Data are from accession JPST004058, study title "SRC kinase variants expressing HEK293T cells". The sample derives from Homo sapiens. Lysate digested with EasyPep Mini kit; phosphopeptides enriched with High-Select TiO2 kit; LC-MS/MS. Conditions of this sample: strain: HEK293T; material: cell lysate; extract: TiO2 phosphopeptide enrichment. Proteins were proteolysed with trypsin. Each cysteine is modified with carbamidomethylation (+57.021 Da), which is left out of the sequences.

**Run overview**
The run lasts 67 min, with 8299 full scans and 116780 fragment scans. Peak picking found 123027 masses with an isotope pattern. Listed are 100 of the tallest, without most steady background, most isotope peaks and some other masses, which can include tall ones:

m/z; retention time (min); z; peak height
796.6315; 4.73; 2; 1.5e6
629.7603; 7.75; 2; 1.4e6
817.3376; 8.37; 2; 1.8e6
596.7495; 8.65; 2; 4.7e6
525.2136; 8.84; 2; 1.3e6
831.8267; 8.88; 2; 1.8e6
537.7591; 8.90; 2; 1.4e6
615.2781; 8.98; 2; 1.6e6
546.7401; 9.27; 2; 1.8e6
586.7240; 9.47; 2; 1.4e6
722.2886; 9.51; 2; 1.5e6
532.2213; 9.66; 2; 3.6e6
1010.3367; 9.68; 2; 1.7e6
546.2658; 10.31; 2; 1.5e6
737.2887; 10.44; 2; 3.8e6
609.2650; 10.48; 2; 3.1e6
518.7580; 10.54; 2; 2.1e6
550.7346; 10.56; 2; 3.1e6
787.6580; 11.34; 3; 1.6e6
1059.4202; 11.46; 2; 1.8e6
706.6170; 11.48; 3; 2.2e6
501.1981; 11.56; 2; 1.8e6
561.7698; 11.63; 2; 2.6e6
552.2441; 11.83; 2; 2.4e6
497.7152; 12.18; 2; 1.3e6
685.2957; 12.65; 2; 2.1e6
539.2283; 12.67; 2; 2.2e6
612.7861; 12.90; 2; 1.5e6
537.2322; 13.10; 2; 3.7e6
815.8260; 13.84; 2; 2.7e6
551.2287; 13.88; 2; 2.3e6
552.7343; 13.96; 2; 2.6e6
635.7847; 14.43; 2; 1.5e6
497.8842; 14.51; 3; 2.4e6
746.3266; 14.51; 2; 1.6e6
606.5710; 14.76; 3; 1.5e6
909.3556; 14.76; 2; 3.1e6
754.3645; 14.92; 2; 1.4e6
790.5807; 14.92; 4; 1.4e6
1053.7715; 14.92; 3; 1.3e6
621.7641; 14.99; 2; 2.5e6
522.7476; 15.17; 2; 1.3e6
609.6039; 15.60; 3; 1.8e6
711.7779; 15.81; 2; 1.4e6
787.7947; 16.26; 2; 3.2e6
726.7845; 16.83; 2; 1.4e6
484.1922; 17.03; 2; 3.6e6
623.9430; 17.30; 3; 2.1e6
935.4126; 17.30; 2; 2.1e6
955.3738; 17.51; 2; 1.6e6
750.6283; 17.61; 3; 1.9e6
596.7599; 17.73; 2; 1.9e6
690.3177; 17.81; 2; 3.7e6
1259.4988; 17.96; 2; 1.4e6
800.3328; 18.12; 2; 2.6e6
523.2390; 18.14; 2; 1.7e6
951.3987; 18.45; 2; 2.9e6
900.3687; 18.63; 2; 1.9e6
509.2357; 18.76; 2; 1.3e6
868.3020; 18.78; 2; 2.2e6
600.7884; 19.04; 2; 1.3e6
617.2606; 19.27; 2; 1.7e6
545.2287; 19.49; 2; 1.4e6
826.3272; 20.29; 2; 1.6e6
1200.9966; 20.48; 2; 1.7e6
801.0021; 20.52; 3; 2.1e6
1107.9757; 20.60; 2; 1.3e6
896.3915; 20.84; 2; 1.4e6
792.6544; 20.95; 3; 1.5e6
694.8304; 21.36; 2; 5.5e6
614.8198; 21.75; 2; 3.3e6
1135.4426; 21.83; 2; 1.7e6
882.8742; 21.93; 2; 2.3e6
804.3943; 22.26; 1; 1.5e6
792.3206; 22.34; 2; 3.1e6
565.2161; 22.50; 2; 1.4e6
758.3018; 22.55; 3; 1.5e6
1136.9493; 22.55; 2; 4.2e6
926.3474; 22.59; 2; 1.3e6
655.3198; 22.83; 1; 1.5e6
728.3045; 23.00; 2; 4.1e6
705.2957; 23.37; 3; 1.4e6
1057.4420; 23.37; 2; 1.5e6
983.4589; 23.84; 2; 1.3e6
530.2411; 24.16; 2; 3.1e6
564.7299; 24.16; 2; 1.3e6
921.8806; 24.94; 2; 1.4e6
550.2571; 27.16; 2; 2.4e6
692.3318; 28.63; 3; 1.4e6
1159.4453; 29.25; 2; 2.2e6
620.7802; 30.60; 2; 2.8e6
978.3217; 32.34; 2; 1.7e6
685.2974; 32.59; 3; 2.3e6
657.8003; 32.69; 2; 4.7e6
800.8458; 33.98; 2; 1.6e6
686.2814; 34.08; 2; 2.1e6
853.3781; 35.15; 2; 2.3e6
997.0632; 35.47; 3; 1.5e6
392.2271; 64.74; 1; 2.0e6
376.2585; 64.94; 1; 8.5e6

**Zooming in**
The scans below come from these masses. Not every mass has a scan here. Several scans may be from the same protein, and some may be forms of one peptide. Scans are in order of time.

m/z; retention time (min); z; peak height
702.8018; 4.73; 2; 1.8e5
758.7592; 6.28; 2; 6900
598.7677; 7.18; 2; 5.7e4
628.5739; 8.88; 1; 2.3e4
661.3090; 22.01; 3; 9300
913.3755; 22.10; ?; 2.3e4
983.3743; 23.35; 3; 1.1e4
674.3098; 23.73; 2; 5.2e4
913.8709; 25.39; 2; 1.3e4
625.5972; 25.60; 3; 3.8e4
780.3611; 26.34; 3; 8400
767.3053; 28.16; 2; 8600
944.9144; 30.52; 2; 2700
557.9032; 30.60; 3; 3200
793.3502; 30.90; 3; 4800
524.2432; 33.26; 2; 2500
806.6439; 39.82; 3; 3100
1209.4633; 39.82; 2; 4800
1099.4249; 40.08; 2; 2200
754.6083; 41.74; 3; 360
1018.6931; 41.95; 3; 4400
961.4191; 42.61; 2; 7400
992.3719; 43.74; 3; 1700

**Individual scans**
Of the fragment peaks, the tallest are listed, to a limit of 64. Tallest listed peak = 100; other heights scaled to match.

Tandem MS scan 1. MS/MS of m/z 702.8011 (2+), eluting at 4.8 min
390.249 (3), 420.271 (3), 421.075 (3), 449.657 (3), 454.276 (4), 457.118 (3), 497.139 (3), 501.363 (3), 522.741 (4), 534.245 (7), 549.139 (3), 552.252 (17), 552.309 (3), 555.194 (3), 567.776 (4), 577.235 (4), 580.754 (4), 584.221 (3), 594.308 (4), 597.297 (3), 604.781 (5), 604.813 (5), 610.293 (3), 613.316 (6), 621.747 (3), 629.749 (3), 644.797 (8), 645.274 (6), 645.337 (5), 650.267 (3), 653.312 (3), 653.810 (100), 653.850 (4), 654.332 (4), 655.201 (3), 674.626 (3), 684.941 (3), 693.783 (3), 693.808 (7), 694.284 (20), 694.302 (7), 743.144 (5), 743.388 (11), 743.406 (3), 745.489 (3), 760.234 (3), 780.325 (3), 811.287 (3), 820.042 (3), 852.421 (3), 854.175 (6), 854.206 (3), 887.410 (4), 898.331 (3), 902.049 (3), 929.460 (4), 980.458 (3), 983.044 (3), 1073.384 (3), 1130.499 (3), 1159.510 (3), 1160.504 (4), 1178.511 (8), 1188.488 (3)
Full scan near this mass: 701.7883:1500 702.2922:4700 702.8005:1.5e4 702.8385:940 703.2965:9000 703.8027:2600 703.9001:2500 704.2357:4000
Peak assignments: 449.657 (b7^2), 580.754 (b11-98^2), 594.308 (y6), 629.749 (b11^2), 653.810 (precursor-98^2), 693.783 (precursor-18^2), 694.284 (precursor-17^2), 811.287 (b6), 898.331 (b7), 980.458 (y9), 1160.504 (b11-98), 1178.511 (y11-98)
Peptide matches:
1) KS[+79.9663]EEEQSSSSVK (30%)
Protein: Heterogeneous nuclear ribonucleoproteins C1/C2 (HNRNPC, P07910), if the peptide is right

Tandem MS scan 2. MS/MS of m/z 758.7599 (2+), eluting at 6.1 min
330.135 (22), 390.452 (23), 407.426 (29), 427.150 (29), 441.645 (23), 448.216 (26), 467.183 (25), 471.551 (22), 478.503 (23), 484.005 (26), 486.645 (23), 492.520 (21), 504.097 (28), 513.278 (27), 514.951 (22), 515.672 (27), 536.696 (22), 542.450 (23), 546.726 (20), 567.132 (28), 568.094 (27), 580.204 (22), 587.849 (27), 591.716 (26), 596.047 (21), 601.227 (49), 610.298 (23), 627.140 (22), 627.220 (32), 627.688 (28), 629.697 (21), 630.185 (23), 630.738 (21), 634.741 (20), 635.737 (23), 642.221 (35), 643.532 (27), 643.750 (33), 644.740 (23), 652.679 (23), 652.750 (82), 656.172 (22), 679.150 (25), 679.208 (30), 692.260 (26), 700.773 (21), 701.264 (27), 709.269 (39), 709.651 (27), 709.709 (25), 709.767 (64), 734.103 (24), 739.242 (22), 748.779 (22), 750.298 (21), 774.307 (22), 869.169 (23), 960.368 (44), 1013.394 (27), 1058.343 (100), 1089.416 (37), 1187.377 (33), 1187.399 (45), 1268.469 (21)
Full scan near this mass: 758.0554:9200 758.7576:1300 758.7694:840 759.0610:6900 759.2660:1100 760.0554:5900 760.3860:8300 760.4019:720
Peak assignments: 330.135 (b3), 627.220 (b6-18), 642.221 (y5), 643.750 (b12-98^2), 709.767 (precursor-98^2), 739.242 (y6-18), 774.307 (y7-98), 960.368 (y9-98), 1013.394 (b9-18), 1058.343 (y9), 1089.416 (y10-98), 1187.377 (y10)
Peptide matches:
1) EAEEGEDDRDS[+79.9663]AN (80%)
Protein: Heterogeneous nuclear ribonucleoproteins C1/C2 (HNRNPC, P07910), if the peptide is right

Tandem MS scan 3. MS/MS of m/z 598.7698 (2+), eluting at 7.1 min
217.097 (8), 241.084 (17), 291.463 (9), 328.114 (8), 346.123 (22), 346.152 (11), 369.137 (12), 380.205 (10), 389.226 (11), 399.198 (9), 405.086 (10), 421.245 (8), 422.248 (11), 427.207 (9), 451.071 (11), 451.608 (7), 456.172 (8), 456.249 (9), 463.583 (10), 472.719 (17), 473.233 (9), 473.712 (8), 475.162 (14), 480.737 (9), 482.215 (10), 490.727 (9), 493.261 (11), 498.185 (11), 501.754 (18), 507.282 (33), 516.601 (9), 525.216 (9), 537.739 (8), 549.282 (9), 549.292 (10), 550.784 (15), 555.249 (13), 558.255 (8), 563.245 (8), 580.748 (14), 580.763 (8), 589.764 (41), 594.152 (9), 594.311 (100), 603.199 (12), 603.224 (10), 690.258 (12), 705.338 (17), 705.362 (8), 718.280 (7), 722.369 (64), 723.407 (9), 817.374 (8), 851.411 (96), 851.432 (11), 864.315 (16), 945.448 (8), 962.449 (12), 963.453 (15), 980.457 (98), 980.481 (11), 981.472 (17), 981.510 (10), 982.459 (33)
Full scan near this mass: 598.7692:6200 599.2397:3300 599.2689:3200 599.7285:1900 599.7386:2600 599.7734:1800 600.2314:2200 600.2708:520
Peak assignments: 328.114 (b3-18), 346.123 (b3), 475.162 (b4), 482.215 (y9-17^2), 490.727 (y9^2), 507.282 (y5), 555.249 (y10^2), 589.764 (precursor-18^2), 594.311 (y6), 603.224 (b5), 690.258 (b6), 705.338 (y7-17), 722.369 (y7), 851.411 (y8), 864.315 (b8), 962.449 (y9-18), 980.457 (y9)
Peptide matches:
1) SEEEQSSSSVK (99%)
Protein: Heterogeneous nuclear ribonucleoproteins C1/C2 (HNRNPC, P07910)

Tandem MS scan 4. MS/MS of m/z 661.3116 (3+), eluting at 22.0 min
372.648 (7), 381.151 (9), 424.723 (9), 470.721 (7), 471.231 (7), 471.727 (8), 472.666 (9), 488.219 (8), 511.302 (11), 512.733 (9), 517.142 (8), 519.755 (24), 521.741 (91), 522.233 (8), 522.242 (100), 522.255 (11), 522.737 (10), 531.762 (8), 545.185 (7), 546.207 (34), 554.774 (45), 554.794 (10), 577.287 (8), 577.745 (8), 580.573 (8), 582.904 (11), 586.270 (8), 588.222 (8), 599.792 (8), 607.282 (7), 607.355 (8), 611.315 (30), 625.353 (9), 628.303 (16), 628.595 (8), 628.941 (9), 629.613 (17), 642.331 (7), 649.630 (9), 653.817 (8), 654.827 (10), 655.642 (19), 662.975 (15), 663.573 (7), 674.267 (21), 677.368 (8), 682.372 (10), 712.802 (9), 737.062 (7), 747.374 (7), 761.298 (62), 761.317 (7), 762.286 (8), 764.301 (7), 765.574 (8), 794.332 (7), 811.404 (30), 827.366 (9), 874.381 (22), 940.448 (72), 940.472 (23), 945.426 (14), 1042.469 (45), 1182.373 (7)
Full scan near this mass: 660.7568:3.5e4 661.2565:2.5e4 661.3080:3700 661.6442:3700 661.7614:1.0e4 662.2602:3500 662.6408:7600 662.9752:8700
Peak assignments: 381.151 (y5^2), 470.721 (b10^2), 511.302 (b5), 512.733 (y8-18^2), 521.741 (y8^2), 522.242 (y8^2 13C), 546.207 (y3), 554.774 (b12^2), 577.745 (y9-17^2), 586.270 (y9^2), 611.315 (b13^2), 625.353 (b7), 654.827 (b14^2), 655.642 (precursor-17^3), 674.267 (y4), 682.372 (b8), 761.298 (y5), 811.404 (b9), 874.381 (y6), 940.448 (b10), 945.426 (y7), 1042.469 (y8)
Peptide matches:
1) LRGPSGGGEEPALSQY[+79.9663]QR (99%)
Protein: Nuclear pore complex protein Nup88 (NUP88, Q99567)

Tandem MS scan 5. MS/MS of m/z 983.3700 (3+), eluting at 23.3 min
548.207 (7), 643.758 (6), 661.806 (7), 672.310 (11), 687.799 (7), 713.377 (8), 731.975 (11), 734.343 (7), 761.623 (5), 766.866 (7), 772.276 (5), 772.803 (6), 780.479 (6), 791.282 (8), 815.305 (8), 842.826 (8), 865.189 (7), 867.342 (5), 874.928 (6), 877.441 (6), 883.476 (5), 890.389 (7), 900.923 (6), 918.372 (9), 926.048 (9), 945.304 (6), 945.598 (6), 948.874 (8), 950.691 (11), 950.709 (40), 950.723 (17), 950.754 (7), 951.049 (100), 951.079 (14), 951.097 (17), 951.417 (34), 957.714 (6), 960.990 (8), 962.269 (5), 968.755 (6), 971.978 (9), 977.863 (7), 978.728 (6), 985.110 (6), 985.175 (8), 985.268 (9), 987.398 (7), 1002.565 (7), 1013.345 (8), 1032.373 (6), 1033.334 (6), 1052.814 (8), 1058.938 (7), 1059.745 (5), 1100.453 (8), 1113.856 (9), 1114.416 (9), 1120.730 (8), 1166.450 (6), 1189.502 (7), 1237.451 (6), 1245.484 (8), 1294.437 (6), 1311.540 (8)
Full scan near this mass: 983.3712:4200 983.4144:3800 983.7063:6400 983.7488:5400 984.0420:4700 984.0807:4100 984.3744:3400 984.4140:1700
Peak assignments: 672.310 (y12^2), 772.276 (b7), 867.342 (b8-18), 883.476 (y8), 948.874 (y16^2), 950.709 (precursor-98^3), 951.049 (precursor-98^3 13C), 1032.373 (y17^2), 1033.334 (b17^2), 1052.814 (b18-18^2)
Peptide matches:
1) DDSTHESLS[+79.9663]QES[+79.9663]ESEEDGIHVDSQK (20%)
2) DDSTHESLSQES[+79.9663]ES[+79.9663]EEDGIHVDSQK (20%)
Protein: RNA polymerase II-associated protein 3 (RPAP3, Q9H6T3), if the peptide is right

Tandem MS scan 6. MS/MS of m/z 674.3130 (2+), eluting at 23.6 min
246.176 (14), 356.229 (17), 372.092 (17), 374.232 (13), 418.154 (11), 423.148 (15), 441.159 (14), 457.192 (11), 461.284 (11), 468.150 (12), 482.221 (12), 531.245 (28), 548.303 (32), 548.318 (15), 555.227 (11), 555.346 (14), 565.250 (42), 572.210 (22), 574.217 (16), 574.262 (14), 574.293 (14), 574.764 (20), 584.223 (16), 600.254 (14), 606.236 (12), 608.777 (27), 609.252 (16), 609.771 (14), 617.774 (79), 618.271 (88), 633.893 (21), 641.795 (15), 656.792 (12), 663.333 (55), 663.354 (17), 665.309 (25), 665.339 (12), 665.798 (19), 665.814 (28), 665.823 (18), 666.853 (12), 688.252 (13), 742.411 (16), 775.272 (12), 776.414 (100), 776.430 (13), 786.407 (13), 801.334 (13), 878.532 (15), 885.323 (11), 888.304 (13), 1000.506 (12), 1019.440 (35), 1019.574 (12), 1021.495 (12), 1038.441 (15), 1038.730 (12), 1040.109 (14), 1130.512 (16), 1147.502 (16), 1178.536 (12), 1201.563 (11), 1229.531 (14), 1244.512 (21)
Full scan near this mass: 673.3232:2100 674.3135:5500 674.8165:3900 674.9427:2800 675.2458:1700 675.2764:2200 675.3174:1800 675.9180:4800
Peak assignments: 246.176 (y2), 356.229 (y3-18), 418.154 (internal DSSQ), 548.303 (y5), 565.250 (y9-18^2), 572.210 (b4), 574.262 (y9^2), 574.764 (y9^2 13C), 608.777 (y10-18^2), 609.252 (y10-17^2), 617.774 (y10^2), 618.271 (y10^2 13C), 663.333 (y6), 665.309 (precursor-18^2), 665.798 (precursor-17^2), 665.814 (precursor-18^2 13C), 776.414 (y7), 1019.440 (y8), 1147.502 (y9)
Peptide matches:
1) LSQY[+79.9663]LDSSQVK (99%)
Protein: Stalled ribosome sensor GCN1 (GCN1, Q92616)

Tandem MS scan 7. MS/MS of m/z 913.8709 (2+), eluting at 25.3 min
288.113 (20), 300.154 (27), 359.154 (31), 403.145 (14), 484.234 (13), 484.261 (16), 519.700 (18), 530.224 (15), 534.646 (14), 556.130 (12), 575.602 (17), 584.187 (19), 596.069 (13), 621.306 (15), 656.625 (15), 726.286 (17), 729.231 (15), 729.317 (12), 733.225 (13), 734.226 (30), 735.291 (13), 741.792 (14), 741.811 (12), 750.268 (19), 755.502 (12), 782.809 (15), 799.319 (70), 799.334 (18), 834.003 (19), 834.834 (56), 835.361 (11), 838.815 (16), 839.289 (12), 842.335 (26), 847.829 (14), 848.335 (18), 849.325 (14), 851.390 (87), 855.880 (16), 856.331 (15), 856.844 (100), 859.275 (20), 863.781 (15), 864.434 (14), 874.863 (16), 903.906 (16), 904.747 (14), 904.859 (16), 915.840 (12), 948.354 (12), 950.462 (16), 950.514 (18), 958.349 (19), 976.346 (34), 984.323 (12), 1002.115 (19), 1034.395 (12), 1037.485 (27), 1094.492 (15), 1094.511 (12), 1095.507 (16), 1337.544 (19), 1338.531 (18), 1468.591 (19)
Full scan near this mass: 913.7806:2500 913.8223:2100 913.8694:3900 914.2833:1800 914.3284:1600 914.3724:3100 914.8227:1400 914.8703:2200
Peak assignments: 300.154 (y3), 359.154 (b4), 484.234 (y5), 621.306 (y6), 733.225 (b6), 799.319 (y14^2), 834.834 (y15^2), 851.390 (y8), 856.331 (b16^2), 859.275 (b8-18), 904.859 (precursor-18^2), 948.354 (a9), 950.462 (y9), 958.349 (b9-18), 976.346 (b9), 1037.485 (y10), 1094.511 (y11), 1337.544 (y12), 1468.591 (y13)
Peptide matches:
1) SAAEMY[+79.9663]GSVTEHPSPSP (99%)
Protein: Heterogeneous nuclear ribonucleoproteins C1/C2 (HNRNPC, P07910)

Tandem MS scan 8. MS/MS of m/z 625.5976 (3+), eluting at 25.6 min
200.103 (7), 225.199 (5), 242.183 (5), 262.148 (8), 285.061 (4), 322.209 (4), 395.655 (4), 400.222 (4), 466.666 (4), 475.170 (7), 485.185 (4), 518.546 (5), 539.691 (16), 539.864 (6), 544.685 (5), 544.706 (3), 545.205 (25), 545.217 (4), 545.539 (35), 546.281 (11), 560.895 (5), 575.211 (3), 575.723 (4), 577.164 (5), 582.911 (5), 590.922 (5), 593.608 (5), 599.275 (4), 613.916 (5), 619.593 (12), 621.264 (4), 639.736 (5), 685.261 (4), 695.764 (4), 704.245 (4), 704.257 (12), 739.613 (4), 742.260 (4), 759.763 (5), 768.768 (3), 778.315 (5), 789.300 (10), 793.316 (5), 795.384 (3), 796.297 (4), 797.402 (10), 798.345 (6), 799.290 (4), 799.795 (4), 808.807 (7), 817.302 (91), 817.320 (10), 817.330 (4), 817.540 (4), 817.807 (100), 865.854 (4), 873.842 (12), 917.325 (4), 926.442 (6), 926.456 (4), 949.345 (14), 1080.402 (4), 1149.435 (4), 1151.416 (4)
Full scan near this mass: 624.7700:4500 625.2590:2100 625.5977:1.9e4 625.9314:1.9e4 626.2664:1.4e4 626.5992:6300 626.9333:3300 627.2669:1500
Peak assignments: 242.183 (b2), 262.148 (y2), 322.209 (b3-17), 466.666 (y6-17^2), 475.170 (y6^2), 485.185 (internal PEEE), 539.691 (y7^2), 545.205 (y12^3), 545.539 (y12^3 13C), 546.281 (y4), 575.211 (y8^2), 619.593 (precursor-18^3), 639.736 (y9^2), 685.261 (internal PEEEAE), 704.257 (y10^2), 759.763 (y11-18^2), 768.768 (y11^2), 789.300 (y5), 797.402 (b7), 817.302 (y12^2), 873.842 (y13^2), 926.442 (b8), 949.345 (y6), 1149.435 (y8)
Peptide matches:
1) KLPEEEAECY[+79.9663]FHSR (99%)
Protein: Pyridoxine-5'-phosphate oxidase (PNPO, Q9NVS9)

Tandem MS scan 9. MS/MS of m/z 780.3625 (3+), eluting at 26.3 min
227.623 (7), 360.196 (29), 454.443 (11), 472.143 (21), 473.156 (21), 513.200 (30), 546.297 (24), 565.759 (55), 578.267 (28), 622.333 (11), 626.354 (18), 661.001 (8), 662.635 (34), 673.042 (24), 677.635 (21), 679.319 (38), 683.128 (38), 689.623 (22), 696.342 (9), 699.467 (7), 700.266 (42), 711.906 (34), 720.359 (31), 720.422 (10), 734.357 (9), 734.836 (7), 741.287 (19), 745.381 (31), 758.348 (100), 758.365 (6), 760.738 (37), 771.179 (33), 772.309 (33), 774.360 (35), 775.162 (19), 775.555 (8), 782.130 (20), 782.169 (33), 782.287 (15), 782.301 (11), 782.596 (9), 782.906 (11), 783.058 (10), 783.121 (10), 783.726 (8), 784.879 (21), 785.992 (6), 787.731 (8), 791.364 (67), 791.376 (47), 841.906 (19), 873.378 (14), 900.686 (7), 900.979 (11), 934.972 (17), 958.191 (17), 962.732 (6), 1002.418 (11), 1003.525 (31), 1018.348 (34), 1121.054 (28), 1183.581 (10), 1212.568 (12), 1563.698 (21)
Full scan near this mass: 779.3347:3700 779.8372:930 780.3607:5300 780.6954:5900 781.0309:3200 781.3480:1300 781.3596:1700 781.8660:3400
Peak assignments: 360.196 (y3), 472.143 (b3), 565.759 (y10^2), 679.319 (y12^2), 758.348 (y7), 772.309 (b6), 774.360 (precursor-18^3), 791.364 (b13^2), 873.378 (y8), 1002.418 (y9), 1563.698 (b13-18)
Peptide matches:
1) Y[+79.9663]DLSGRPLNIKEDPDGENAR (80%)
2) YDLS[+79.9663]GRPLNIKEDPDGENAR (10%)
Protein: Myelin expression factor 2 (MYEF2, Q9P2K5)

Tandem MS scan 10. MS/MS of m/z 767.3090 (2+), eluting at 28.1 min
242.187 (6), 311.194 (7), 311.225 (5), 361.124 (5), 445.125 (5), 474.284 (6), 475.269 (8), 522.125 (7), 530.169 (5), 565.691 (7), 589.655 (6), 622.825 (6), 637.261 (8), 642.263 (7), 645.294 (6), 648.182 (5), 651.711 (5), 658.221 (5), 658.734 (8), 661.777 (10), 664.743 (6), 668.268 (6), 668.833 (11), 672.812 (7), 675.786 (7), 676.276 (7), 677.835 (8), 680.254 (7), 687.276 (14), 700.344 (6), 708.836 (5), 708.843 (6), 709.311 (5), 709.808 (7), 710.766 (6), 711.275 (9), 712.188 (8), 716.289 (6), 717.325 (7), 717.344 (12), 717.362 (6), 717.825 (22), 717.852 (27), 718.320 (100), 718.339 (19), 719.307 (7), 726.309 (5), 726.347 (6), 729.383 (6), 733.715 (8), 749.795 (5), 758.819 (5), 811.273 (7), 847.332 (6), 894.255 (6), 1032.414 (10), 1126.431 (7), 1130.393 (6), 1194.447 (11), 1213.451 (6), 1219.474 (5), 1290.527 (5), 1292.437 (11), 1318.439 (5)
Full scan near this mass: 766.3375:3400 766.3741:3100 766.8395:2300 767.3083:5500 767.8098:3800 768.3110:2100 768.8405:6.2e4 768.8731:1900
Peak assignments: 242.187 (b2), 475.269 (y4), 522.125 (internal YDY[+79.9663]), 530.169 (b7^2), 565.691 (b8^2), 658.734 (b9^2), 661.777 (y10-98^2), 687.276 (b5), 710.766 (y10^2), 718.320 (precursor-98^2), 847.332 (y6), 1032.414 (b8-98), 1130.393 (b8), 1194.447 (y9-98), 1292.437 (y9)
Peptide matches:
1) IKS[+79.9663]YDY[+79.9663]EAWAK (85%)
2) IKSY[+79.9663]DY[+79.9663]EAWAK (10%)
Protein: RNA polymerase II-associated protein 3 (RPAP3, Q9H6T3)

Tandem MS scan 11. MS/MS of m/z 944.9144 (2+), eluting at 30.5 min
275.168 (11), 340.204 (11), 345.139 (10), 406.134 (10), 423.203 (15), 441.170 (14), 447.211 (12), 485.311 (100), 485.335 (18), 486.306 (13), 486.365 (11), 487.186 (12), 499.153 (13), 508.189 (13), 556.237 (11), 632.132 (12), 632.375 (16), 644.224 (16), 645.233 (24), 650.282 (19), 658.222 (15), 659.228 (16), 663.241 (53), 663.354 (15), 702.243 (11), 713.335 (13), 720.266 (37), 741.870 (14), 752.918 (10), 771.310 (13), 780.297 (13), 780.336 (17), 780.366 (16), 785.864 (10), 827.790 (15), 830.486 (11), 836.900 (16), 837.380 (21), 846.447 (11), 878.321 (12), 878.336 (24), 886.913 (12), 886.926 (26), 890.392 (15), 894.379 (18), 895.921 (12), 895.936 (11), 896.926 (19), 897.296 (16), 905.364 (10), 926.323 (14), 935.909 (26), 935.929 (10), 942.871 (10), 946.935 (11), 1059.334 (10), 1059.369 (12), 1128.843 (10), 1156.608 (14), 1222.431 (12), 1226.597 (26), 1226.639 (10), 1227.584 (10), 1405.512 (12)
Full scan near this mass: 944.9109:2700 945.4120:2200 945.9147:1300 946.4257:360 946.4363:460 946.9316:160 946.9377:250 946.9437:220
Peak assignments: 275.168 (y2), 345.139 (internal SQE), 406.134 (b4), 485.311 (y4), 632.375 (y5), 645.233 (b6-18), 663.241 (b6), 702.243 (b7-18), 720.266 (b7), 785.864 (y14^2), 830.486 (y7), 878.336 (b9), 895.921 (precursor-98^2), 935.909 (precursor-18^2), 1059.334 (b10), 1226.597 (y11)
Peptide matches:
1) GCTSQEGGTT[+79.9663]PTFPIQK (90%)
2) GCTSQEGGT[+79.9663]TPTFPIQK (5%)
Protein: Probable ATP-dependent RNA helicase DHX40 (DHX40, Q8IX18)

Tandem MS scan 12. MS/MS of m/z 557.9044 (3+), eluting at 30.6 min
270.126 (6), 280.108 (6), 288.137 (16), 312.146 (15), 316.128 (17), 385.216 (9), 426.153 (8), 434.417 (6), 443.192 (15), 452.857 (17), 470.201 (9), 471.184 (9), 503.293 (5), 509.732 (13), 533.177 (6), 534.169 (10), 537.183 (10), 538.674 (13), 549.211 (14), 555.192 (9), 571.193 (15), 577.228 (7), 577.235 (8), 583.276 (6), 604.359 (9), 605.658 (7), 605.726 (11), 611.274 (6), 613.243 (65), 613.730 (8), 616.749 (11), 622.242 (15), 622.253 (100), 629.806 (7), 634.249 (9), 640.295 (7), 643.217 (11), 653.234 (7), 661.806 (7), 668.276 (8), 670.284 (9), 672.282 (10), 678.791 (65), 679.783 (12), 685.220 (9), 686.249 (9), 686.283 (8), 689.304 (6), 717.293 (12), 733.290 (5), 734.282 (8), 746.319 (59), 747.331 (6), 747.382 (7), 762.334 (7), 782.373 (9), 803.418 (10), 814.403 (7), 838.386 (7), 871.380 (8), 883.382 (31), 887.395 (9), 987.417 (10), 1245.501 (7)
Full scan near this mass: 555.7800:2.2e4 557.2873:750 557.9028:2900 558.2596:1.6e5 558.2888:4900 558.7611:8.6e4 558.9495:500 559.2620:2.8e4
Peak assignments: 288.137 (a2), 316.128 (b2), 426.153 (internal CAHG), 549.211 (y9-17^2), 613.243 (y10-18^2), 613.730 (y10-17^2), 622.253 (y10^2), 670.284 (y11-17^2), 672.282 (y5-17), 678.791 (y11^2), 689.304 (y5), 746.319 (y6), 883.382 (y7)
Peptide matches:
1) EWIECAHGIGY[+79.9663]TR (90%)
Protein: NADH dehydrogenase [ubiquinone] iron-sulfur protein 5 (NDUFS5, O43920)

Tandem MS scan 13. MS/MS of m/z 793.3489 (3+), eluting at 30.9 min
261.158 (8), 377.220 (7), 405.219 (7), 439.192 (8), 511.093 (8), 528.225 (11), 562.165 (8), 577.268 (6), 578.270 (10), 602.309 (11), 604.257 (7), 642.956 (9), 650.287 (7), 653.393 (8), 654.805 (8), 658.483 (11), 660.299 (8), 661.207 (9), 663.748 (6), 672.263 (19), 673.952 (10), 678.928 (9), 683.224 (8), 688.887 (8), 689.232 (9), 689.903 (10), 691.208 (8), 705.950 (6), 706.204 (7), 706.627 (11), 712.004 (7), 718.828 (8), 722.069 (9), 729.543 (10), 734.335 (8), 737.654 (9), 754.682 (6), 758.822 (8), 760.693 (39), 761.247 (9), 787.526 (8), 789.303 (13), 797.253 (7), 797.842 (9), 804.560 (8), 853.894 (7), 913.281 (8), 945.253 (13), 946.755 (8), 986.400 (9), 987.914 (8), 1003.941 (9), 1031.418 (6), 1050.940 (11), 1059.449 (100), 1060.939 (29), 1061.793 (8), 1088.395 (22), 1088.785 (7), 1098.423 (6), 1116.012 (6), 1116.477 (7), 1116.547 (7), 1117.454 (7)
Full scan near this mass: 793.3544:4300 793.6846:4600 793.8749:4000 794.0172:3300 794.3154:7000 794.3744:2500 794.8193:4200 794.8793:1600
Peak assignments: 261.158 (b2), 377.220 (a4), 405.219 (b4), 578.270 (y9^2), 660.299 (b12-17^2), 672.263 (y5), 734.335 (y12-18^2), 760.693 (precursor-98^3), 853.894 (b15^2), 987.914 (b17^2), 1050.940 (y18-17^2), 1059.449 (y18^2), 1116.477 (b19^2)
Peptide matches:
1) FLGSDEEDKDSLQELS[+79.9663]TEQK (75%)
2) FLGSDEEDKDSLQELST[+79.9663]EQK (15%)
Protein: Nuclear pore complex protein Nup88 (NUP88, Q99567)

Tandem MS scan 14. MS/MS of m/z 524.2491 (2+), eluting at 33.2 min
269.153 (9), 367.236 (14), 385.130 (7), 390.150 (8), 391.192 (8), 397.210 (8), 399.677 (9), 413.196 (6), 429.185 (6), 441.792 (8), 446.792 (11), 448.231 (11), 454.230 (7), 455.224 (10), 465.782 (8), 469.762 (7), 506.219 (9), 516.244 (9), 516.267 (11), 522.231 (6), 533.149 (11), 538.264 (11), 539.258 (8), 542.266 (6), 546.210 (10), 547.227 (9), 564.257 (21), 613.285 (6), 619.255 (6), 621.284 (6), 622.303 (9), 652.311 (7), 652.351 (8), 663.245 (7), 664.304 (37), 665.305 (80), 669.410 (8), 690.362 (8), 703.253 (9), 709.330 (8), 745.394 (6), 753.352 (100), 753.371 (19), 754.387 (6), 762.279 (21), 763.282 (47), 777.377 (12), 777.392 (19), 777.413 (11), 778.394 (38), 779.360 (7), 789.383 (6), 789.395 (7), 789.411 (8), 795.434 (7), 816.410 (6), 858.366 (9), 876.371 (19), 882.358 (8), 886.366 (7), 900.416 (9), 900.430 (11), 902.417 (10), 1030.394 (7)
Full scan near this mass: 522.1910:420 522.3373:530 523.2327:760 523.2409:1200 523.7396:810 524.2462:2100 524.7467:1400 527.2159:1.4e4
Peak assignments: 391.192 (y3), 538.264 (y4), 652.311 (y5), 753.352 (y6), 900.416 (y7)
Peptide matches:
1) FFTNFESR (99%)
Protein: Pyridoxine-5'-phosphate oxidase (PNPO, Q9NVS9)

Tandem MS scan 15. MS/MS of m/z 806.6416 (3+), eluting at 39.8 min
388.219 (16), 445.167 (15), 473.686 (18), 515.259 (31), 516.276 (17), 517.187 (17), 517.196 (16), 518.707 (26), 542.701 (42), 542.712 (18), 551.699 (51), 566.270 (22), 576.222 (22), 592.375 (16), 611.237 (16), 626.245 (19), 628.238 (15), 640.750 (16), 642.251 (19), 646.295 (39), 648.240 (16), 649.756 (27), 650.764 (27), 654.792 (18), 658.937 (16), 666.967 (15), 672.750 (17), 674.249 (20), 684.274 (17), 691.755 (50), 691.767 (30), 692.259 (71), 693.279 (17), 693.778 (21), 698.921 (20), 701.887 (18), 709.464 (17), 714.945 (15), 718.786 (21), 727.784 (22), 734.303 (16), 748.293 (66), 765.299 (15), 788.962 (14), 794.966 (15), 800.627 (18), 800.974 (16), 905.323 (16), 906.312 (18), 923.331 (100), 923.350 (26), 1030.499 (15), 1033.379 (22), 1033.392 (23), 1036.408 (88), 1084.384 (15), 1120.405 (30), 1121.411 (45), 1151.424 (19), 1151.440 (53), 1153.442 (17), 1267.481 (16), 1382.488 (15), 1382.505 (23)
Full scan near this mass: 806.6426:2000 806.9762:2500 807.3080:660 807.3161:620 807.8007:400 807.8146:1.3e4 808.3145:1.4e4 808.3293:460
Peak assignments: 445.167 (b7^2), 515.259 (b5), 517.196 (b9^2), 518.707 (y7^2), 551.699 (b10-18^2), 576.222 (y8^2), 640.750 (y9-18^2), 646.295 (b6), 649.756 (y9^2), 684.274 (y10-18^2), 691.755 (b12^2), 692.259 (b12^2 13C), 693.279 (y10^2), 693.778 (y10^2 13C), 727.784 (y11-18^2), 748.293 (b13^2), 765.299 (y12^2), 800.627 (precursor-18^3), 800.974 (precursor-17^3), 905.323 (y6-18), 906.312 (y6-17), 923.331 (y6), 1033.379 (b9), 1036.408 (y7), 1120.405 (b10), 1151.440 (y8), 1267.481 (b11), 1382.505 (b12)
Peptide matches:
1) RSAAEMY[+79.9663]GSSFDLDY[+79.9663]DFQR (99%)
Protein: a variant or close relative of Heterogeneous nuclear ribonucleoproteins C1/C2 (HNRNPC, P07910)

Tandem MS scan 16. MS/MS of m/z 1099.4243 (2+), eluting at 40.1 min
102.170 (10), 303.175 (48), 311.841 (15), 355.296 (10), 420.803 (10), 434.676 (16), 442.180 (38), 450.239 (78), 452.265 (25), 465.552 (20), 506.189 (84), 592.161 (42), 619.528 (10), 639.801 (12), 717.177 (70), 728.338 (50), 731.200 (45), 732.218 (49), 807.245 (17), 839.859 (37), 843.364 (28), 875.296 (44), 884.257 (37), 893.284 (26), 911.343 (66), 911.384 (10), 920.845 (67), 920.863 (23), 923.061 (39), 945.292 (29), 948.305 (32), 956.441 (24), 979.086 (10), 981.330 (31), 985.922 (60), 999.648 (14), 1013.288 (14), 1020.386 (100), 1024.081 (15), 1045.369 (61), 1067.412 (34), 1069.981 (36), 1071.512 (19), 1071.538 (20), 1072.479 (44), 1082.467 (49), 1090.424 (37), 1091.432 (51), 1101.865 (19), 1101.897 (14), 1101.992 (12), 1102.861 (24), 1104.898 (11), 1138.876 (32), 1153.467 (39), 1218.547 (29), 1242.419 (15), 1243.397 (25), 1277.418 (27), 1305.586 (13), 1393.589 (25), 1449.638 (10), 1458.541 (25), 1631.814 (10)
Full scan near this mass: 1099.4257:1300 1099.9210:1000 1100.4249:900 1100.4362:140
Peak assignments: 303.175 (y2), 450.239 (y3), 506.189 (b5), 728.338 (y5), 731.200 (b6-18), 843.364 (y6), 893.284 (b8), 911.343 (y14-18^2), 956.441 (y7), 1020.386 (y16^2), 1090.424 (precursor-18^2), 1218.547 (y9), 1242.419 (b11), 1305.586 (y10), 1449.638 (y12)
Peptide matches:
1) SAAEM[+15.9949]Y[+79.9663]GSSFDLDYDFQR (95%)
Protein: a variant or close relative of Heterogeneous nuclear ribonucleoproteins C1/C2 (HNRNPC, P07910)

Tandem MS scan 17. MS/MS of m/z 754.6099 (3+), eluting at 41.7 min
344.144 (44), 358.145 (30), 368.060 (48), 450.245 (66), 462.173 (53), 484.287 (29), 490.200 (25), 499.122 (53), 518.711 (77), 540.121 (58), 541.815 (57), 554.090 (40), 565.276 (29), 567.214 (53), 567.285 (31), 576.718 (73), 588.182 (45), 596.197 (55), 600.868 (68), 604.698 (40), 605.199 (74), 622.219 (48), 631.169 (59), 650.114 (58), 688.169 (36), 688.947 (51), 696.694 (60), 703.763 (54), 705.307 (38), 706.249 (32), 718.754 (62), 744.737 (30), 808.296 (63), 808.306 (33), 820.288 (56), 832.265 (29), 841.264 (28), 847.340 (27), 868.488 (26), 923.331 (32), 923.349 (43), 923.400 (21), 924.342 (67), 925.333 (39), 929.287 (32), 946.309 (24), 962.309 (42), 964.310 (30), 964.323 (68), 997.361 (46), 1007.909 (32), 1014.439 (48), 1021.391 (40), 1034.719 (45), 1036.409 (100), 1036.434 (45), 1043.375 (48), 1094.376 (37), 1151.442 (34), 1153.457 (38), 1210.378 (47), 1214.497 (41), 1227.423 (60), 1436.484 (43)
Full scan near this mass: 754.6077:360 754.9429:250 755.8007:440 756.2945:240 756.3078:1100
Relative to scan 15, this peptide measures about 156.10 Da lighter. Shared peaks include that scan's y6, y7, y7^2 and y8. Shifted by that mass: that scan's b6 to 490.200 (b5 here), b10 to 964.310 (b9 here).
Peak assignments: 344.144 (internal DLD), 450.245 (y3), 462.173 (y6^2), 490.200 (b5), 518.711 (y7^2), 565.276 (y4), 567.214 (y8-18^2), 808.306 (y5), 923.331 (y6), 946.309 (b9-18), 964.310 (b9), 1036.409 (y7), 1043.375 (y16-18^2), 1151.442 (y8), 1436.484 (b13-18)
Peptide matches:
1) SAAEMY[+79.9663]GSSFDLDY[+79.9663]DFQR (85%)
Protein: a variant or close relative of Heterogeneous nuclear ribonucleoproteins C1/C2 (HNRNPC, P07910)

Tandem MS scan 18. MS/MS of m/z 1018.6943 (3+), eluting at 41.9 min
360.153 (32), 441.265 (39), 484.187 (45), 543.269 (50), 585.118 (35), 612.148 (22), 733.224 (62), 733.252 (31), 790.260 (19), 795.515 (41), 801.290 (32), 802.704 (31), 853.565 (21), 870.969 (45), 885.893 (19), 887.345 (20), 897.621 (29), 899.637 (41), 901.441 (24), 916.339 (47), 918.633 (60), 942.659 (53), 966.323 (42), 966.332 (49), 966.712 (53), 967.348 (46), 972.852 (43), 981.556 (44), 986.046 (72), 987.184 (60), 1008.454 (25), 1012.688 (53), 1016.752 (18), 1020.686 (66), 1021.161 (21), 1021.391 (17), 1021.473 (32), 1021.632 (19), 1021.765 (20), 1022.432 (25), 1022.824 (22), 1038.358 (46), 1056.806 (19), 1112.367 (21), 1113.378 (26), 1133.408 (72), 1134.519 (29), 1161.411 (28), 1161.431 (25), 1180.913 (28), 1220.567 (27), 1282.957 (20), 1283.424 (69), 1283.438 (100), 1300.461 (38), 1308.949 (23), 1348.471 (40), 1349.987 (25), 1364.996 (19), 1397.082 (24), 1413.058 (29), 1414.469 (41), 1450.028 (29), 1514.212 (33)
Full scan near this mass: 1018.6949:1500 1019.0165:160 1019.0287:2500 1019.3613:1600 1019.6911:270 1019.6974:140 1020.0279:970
Peak assignments: 733.224 (b6), 790.260 (b7), 986.046 (precursor-98^3), 1012.688 (precursor-18^3), 1161.431 (y17^2), 1282.957 (y18^2), 1348.471 (y19^2)
Peptide matches:
1) SAAEMY[+79.9663]GSSFDLDYDFQRDY[+79.9663]Y[+79.9663]DR (10%)
2) SAAEMY[+79.9663]GSSFDLDY[+79.9663]DFQRDY[+79.9663]YDR (10%)
3) SAAEMY[+79.9663]GSSFDLDY[+79.9663]DFQRDYY[+79.9663]DR (10%)
Protein: a variant or close relative of Heterogeneous nuclear ribonucleoproteins C1/C2 (HNRNPC, P07910), if the peptide is right

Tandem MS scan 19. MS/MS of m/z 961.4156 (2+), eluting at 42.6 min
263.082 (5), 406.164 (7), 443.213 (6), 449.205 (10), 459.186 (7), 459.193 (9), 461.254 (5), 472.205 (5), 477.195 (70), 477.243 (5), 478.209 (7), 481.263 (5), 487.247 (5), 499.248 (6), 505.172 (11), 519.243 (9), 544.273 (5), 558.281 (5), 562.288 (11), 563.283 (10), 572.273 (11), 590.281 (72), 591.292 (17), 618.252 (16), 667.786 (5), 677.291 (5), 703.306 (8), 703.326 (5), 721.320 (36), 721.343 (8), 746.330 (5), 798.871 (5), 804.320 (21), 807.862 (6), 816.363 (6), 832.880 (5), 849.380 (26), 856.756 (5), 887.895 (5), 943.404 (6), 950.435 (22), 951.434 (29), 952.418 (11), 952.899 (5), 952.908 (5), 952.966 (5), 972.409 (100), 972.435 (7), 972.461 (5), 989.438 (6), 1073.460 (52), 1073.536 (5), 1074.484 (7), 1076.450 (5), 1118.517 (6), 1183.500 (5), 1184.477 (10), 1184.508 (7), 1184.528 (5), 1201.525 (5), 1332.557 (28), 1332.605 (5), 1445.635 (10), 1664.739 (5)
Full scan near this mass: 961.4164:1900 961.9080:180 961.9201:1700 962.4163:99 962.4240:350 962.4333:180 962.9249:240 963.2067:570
Peak assignments: 406.164 (b3), 449.205 (a4), 459.186 (b4-18), 477.195 (b4), 505.172 (y3), 562.288 (a5), 572.273 (b5-18), 590.281 (b5), 618.252 (y4), 703.306 (b6-18), 721.320 (b6), 804.320 (y6), 849.380 (b7), 887.895 (y15-18^2), 950.435 (b8), 952.418 (precursor-18^2), 952.908 (precursor-17^2), 972.409 (y8), 1073.460 (y9), 1118.517 (b10), 1183.500 (y10-18), 1184.477 (y10-17), 1201.525 (y10), 1332.557 (y11), 1445.635 (y12)
Peptide matches:
1) EEFAIMQTPAGELY[+79.9663]DK (99%)
Protein: Stalled ribosome sensor GCN1 (GCN1, Q92616)

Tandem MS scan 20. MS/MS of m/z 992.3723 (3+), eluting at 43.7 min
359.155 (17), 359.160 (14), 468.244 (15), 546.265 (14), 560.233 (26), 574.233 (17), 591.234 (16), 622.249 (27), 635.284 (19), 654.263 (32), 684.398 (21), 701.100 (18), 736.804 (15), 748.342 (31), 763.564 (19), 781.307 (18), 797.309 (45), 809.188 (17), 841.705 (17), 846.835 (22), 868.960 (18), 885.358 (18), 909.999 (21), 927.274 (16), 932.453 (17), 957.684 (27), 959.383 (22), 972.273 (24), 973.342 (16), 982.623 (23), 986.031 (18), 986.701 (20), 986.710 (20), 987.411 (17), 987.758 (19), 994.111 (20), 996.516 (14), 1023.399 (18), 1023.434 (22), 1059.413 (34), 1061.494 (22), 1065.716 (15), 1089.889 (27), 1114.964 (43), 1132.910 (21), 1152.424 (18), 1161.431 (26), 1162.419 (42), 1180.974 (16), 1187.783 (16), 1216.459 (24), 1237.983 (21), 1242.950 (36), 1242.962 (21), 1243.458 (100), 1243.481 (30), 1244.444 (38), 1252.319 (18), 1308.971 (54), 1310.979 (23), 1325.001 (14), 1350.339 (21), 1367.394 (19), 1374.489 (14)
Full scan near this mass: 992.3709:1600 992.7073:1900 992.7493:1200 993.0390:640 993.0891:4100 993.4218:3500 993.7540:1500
Peak assignments: 359.155 (b4), 797.309 (b8), 959.383 (precursor-98^3), 986.031 (precursor-18^3), 1132.910 (y16^2), 1152.424 (y17-18^2), 1161.431 (y17^2), 1242.962 (y18^2), 1243.458 (y18^2 13C)
Peptide matches:
1) SAAEMYGSSFDLDY[+79.9663]DFQRDY[+79.9663]YDR selected as M+1 (20%)
2) SAAEMYGSSFDLDYDFQRDY[+79.9663]Y[+79.9663]DR selected as M+1 (15%)
3) SAAEMYGSSFDLDY[+79.9663]DFQRDYY[+79.9663]DR selected as M+1 (15%)
Protein: a variant or close relative of Heterogeneous nuclear ribonucleoproteins C1/C2 (HNRNPC, P07910), if the peptide is right

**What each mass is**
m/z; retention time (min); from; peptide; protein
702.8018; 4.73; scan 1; KS[+79.9663]EEEQSSSSVK (only a guess); HNRNPC, if the peptide is right
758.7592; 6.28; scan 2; EAEEGEDDRDS[+79.9663]AN (uncertain); HNRNPC, if the peptide is right
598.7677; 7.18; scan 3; SEEEQSSSSVK; HNRNPC
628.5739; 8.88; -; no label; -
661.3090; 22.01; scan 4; LRGPSGGGEEPALSQY[+79.9663]QR; NUP88
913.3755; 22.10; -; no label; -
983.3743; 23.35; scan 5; DDSTHESLS[+79.9663]QES[+79.9663]ESEEDGIHVDSQK (only a guess); RPAP3, if the peptide is right
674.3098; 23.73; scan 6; LSQY[+79.9663]LDSSQVK; GCN1
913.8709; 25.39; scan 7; SAAEMY[+79.9663]GSVTEHPSPSP; HNRNPC
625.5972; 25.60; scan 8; KLPEEEAECY[+79.9663]FHSR; PNPO
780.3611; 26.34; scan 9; Y[+79.9663]DLSGRPLNIKEDPDGENAR (site uncertain); MYEF2
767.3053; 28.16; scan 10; IKS[+79.9663]YDY[+79.9663]EAWAK (site uncertain); RPAP3
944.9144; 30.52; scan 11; GCTSQEGGTT[+79.9663]PTFPIQK (site uncertain); DHX40
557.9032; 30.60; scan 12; EWIECAHGIGY[+79.9663]TR; NDUFS5
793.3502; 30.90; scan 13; FLGSDEEDKDSLQELS[+79.9663]TEQK (site uncertain); NUP88
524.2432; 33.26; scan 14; FFTNFESR; PNPO
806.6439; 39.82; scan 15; RSAAEMY[+79.9663]GSSFDLDY[+79.9663]DFQR; a variant or close relative of HNRNPC
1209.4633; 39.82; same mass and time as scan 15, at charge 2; RSAAEMY[+79.9663]GSSFDLDY[+79.9663]DFQR; a variant or close relative of HNRNPC
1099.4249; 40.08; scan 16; SAAEM[+15.9949]Y[+79.9663]GSSFDLDYDFQR; a variant or close relative of HNRNPC
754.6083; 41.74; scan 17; SAAEMY[+79.9663]GSSFDLDY[+79.9663]DFQR; a variant or close relative of HNRNPC
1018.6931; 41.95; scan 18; SAAEMY[+79.9663]GSSFDLDYDFQRDY[+79.9663]Y[+79.9663]DR (only a guess); a variant or close relative of HNRNPC, if the peptide is right
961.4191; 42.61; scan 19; EEFAIMQTPAGELY[+79.9663]DK; GCN1
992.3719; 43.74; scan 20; SAAEMYGSSFDLDY[+79.9663]DFQRDY[+79.9663]YDR selected as M+1 (only a guess); a variant or close relative of HNRNPC, if the peptide is right

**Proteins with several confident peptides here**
- Scans 3, 7, 15, 16 and 17: 4 peptides of Heterogeneous nuclear ribonucleoproteins C1/C2 (HNRNPC, P07910) or of its close relatives. Scans 1, 2, 18 and 20 may belong here too.
- Scans 4 and 13: 2 peptides of Nuclear pore complex protein Nup88 (NUP88, Q99567). These scans cover residues 83-100 and 427-446 of its 741 residues.
- Scans 6 and 19: 2 peptides of Stalled ribosome sensor GCN1 (GCN1, Q92616). These scans cover residues 761-776 and 1244-1254 of its 2671 residues.
- Scans 8 and 14: 2 peptides of Pyridoxine-5'-phosphate oxidase (PNPO, Q9NVS9). These scans cover residues 109-116 and 148-161 of its 261 residues.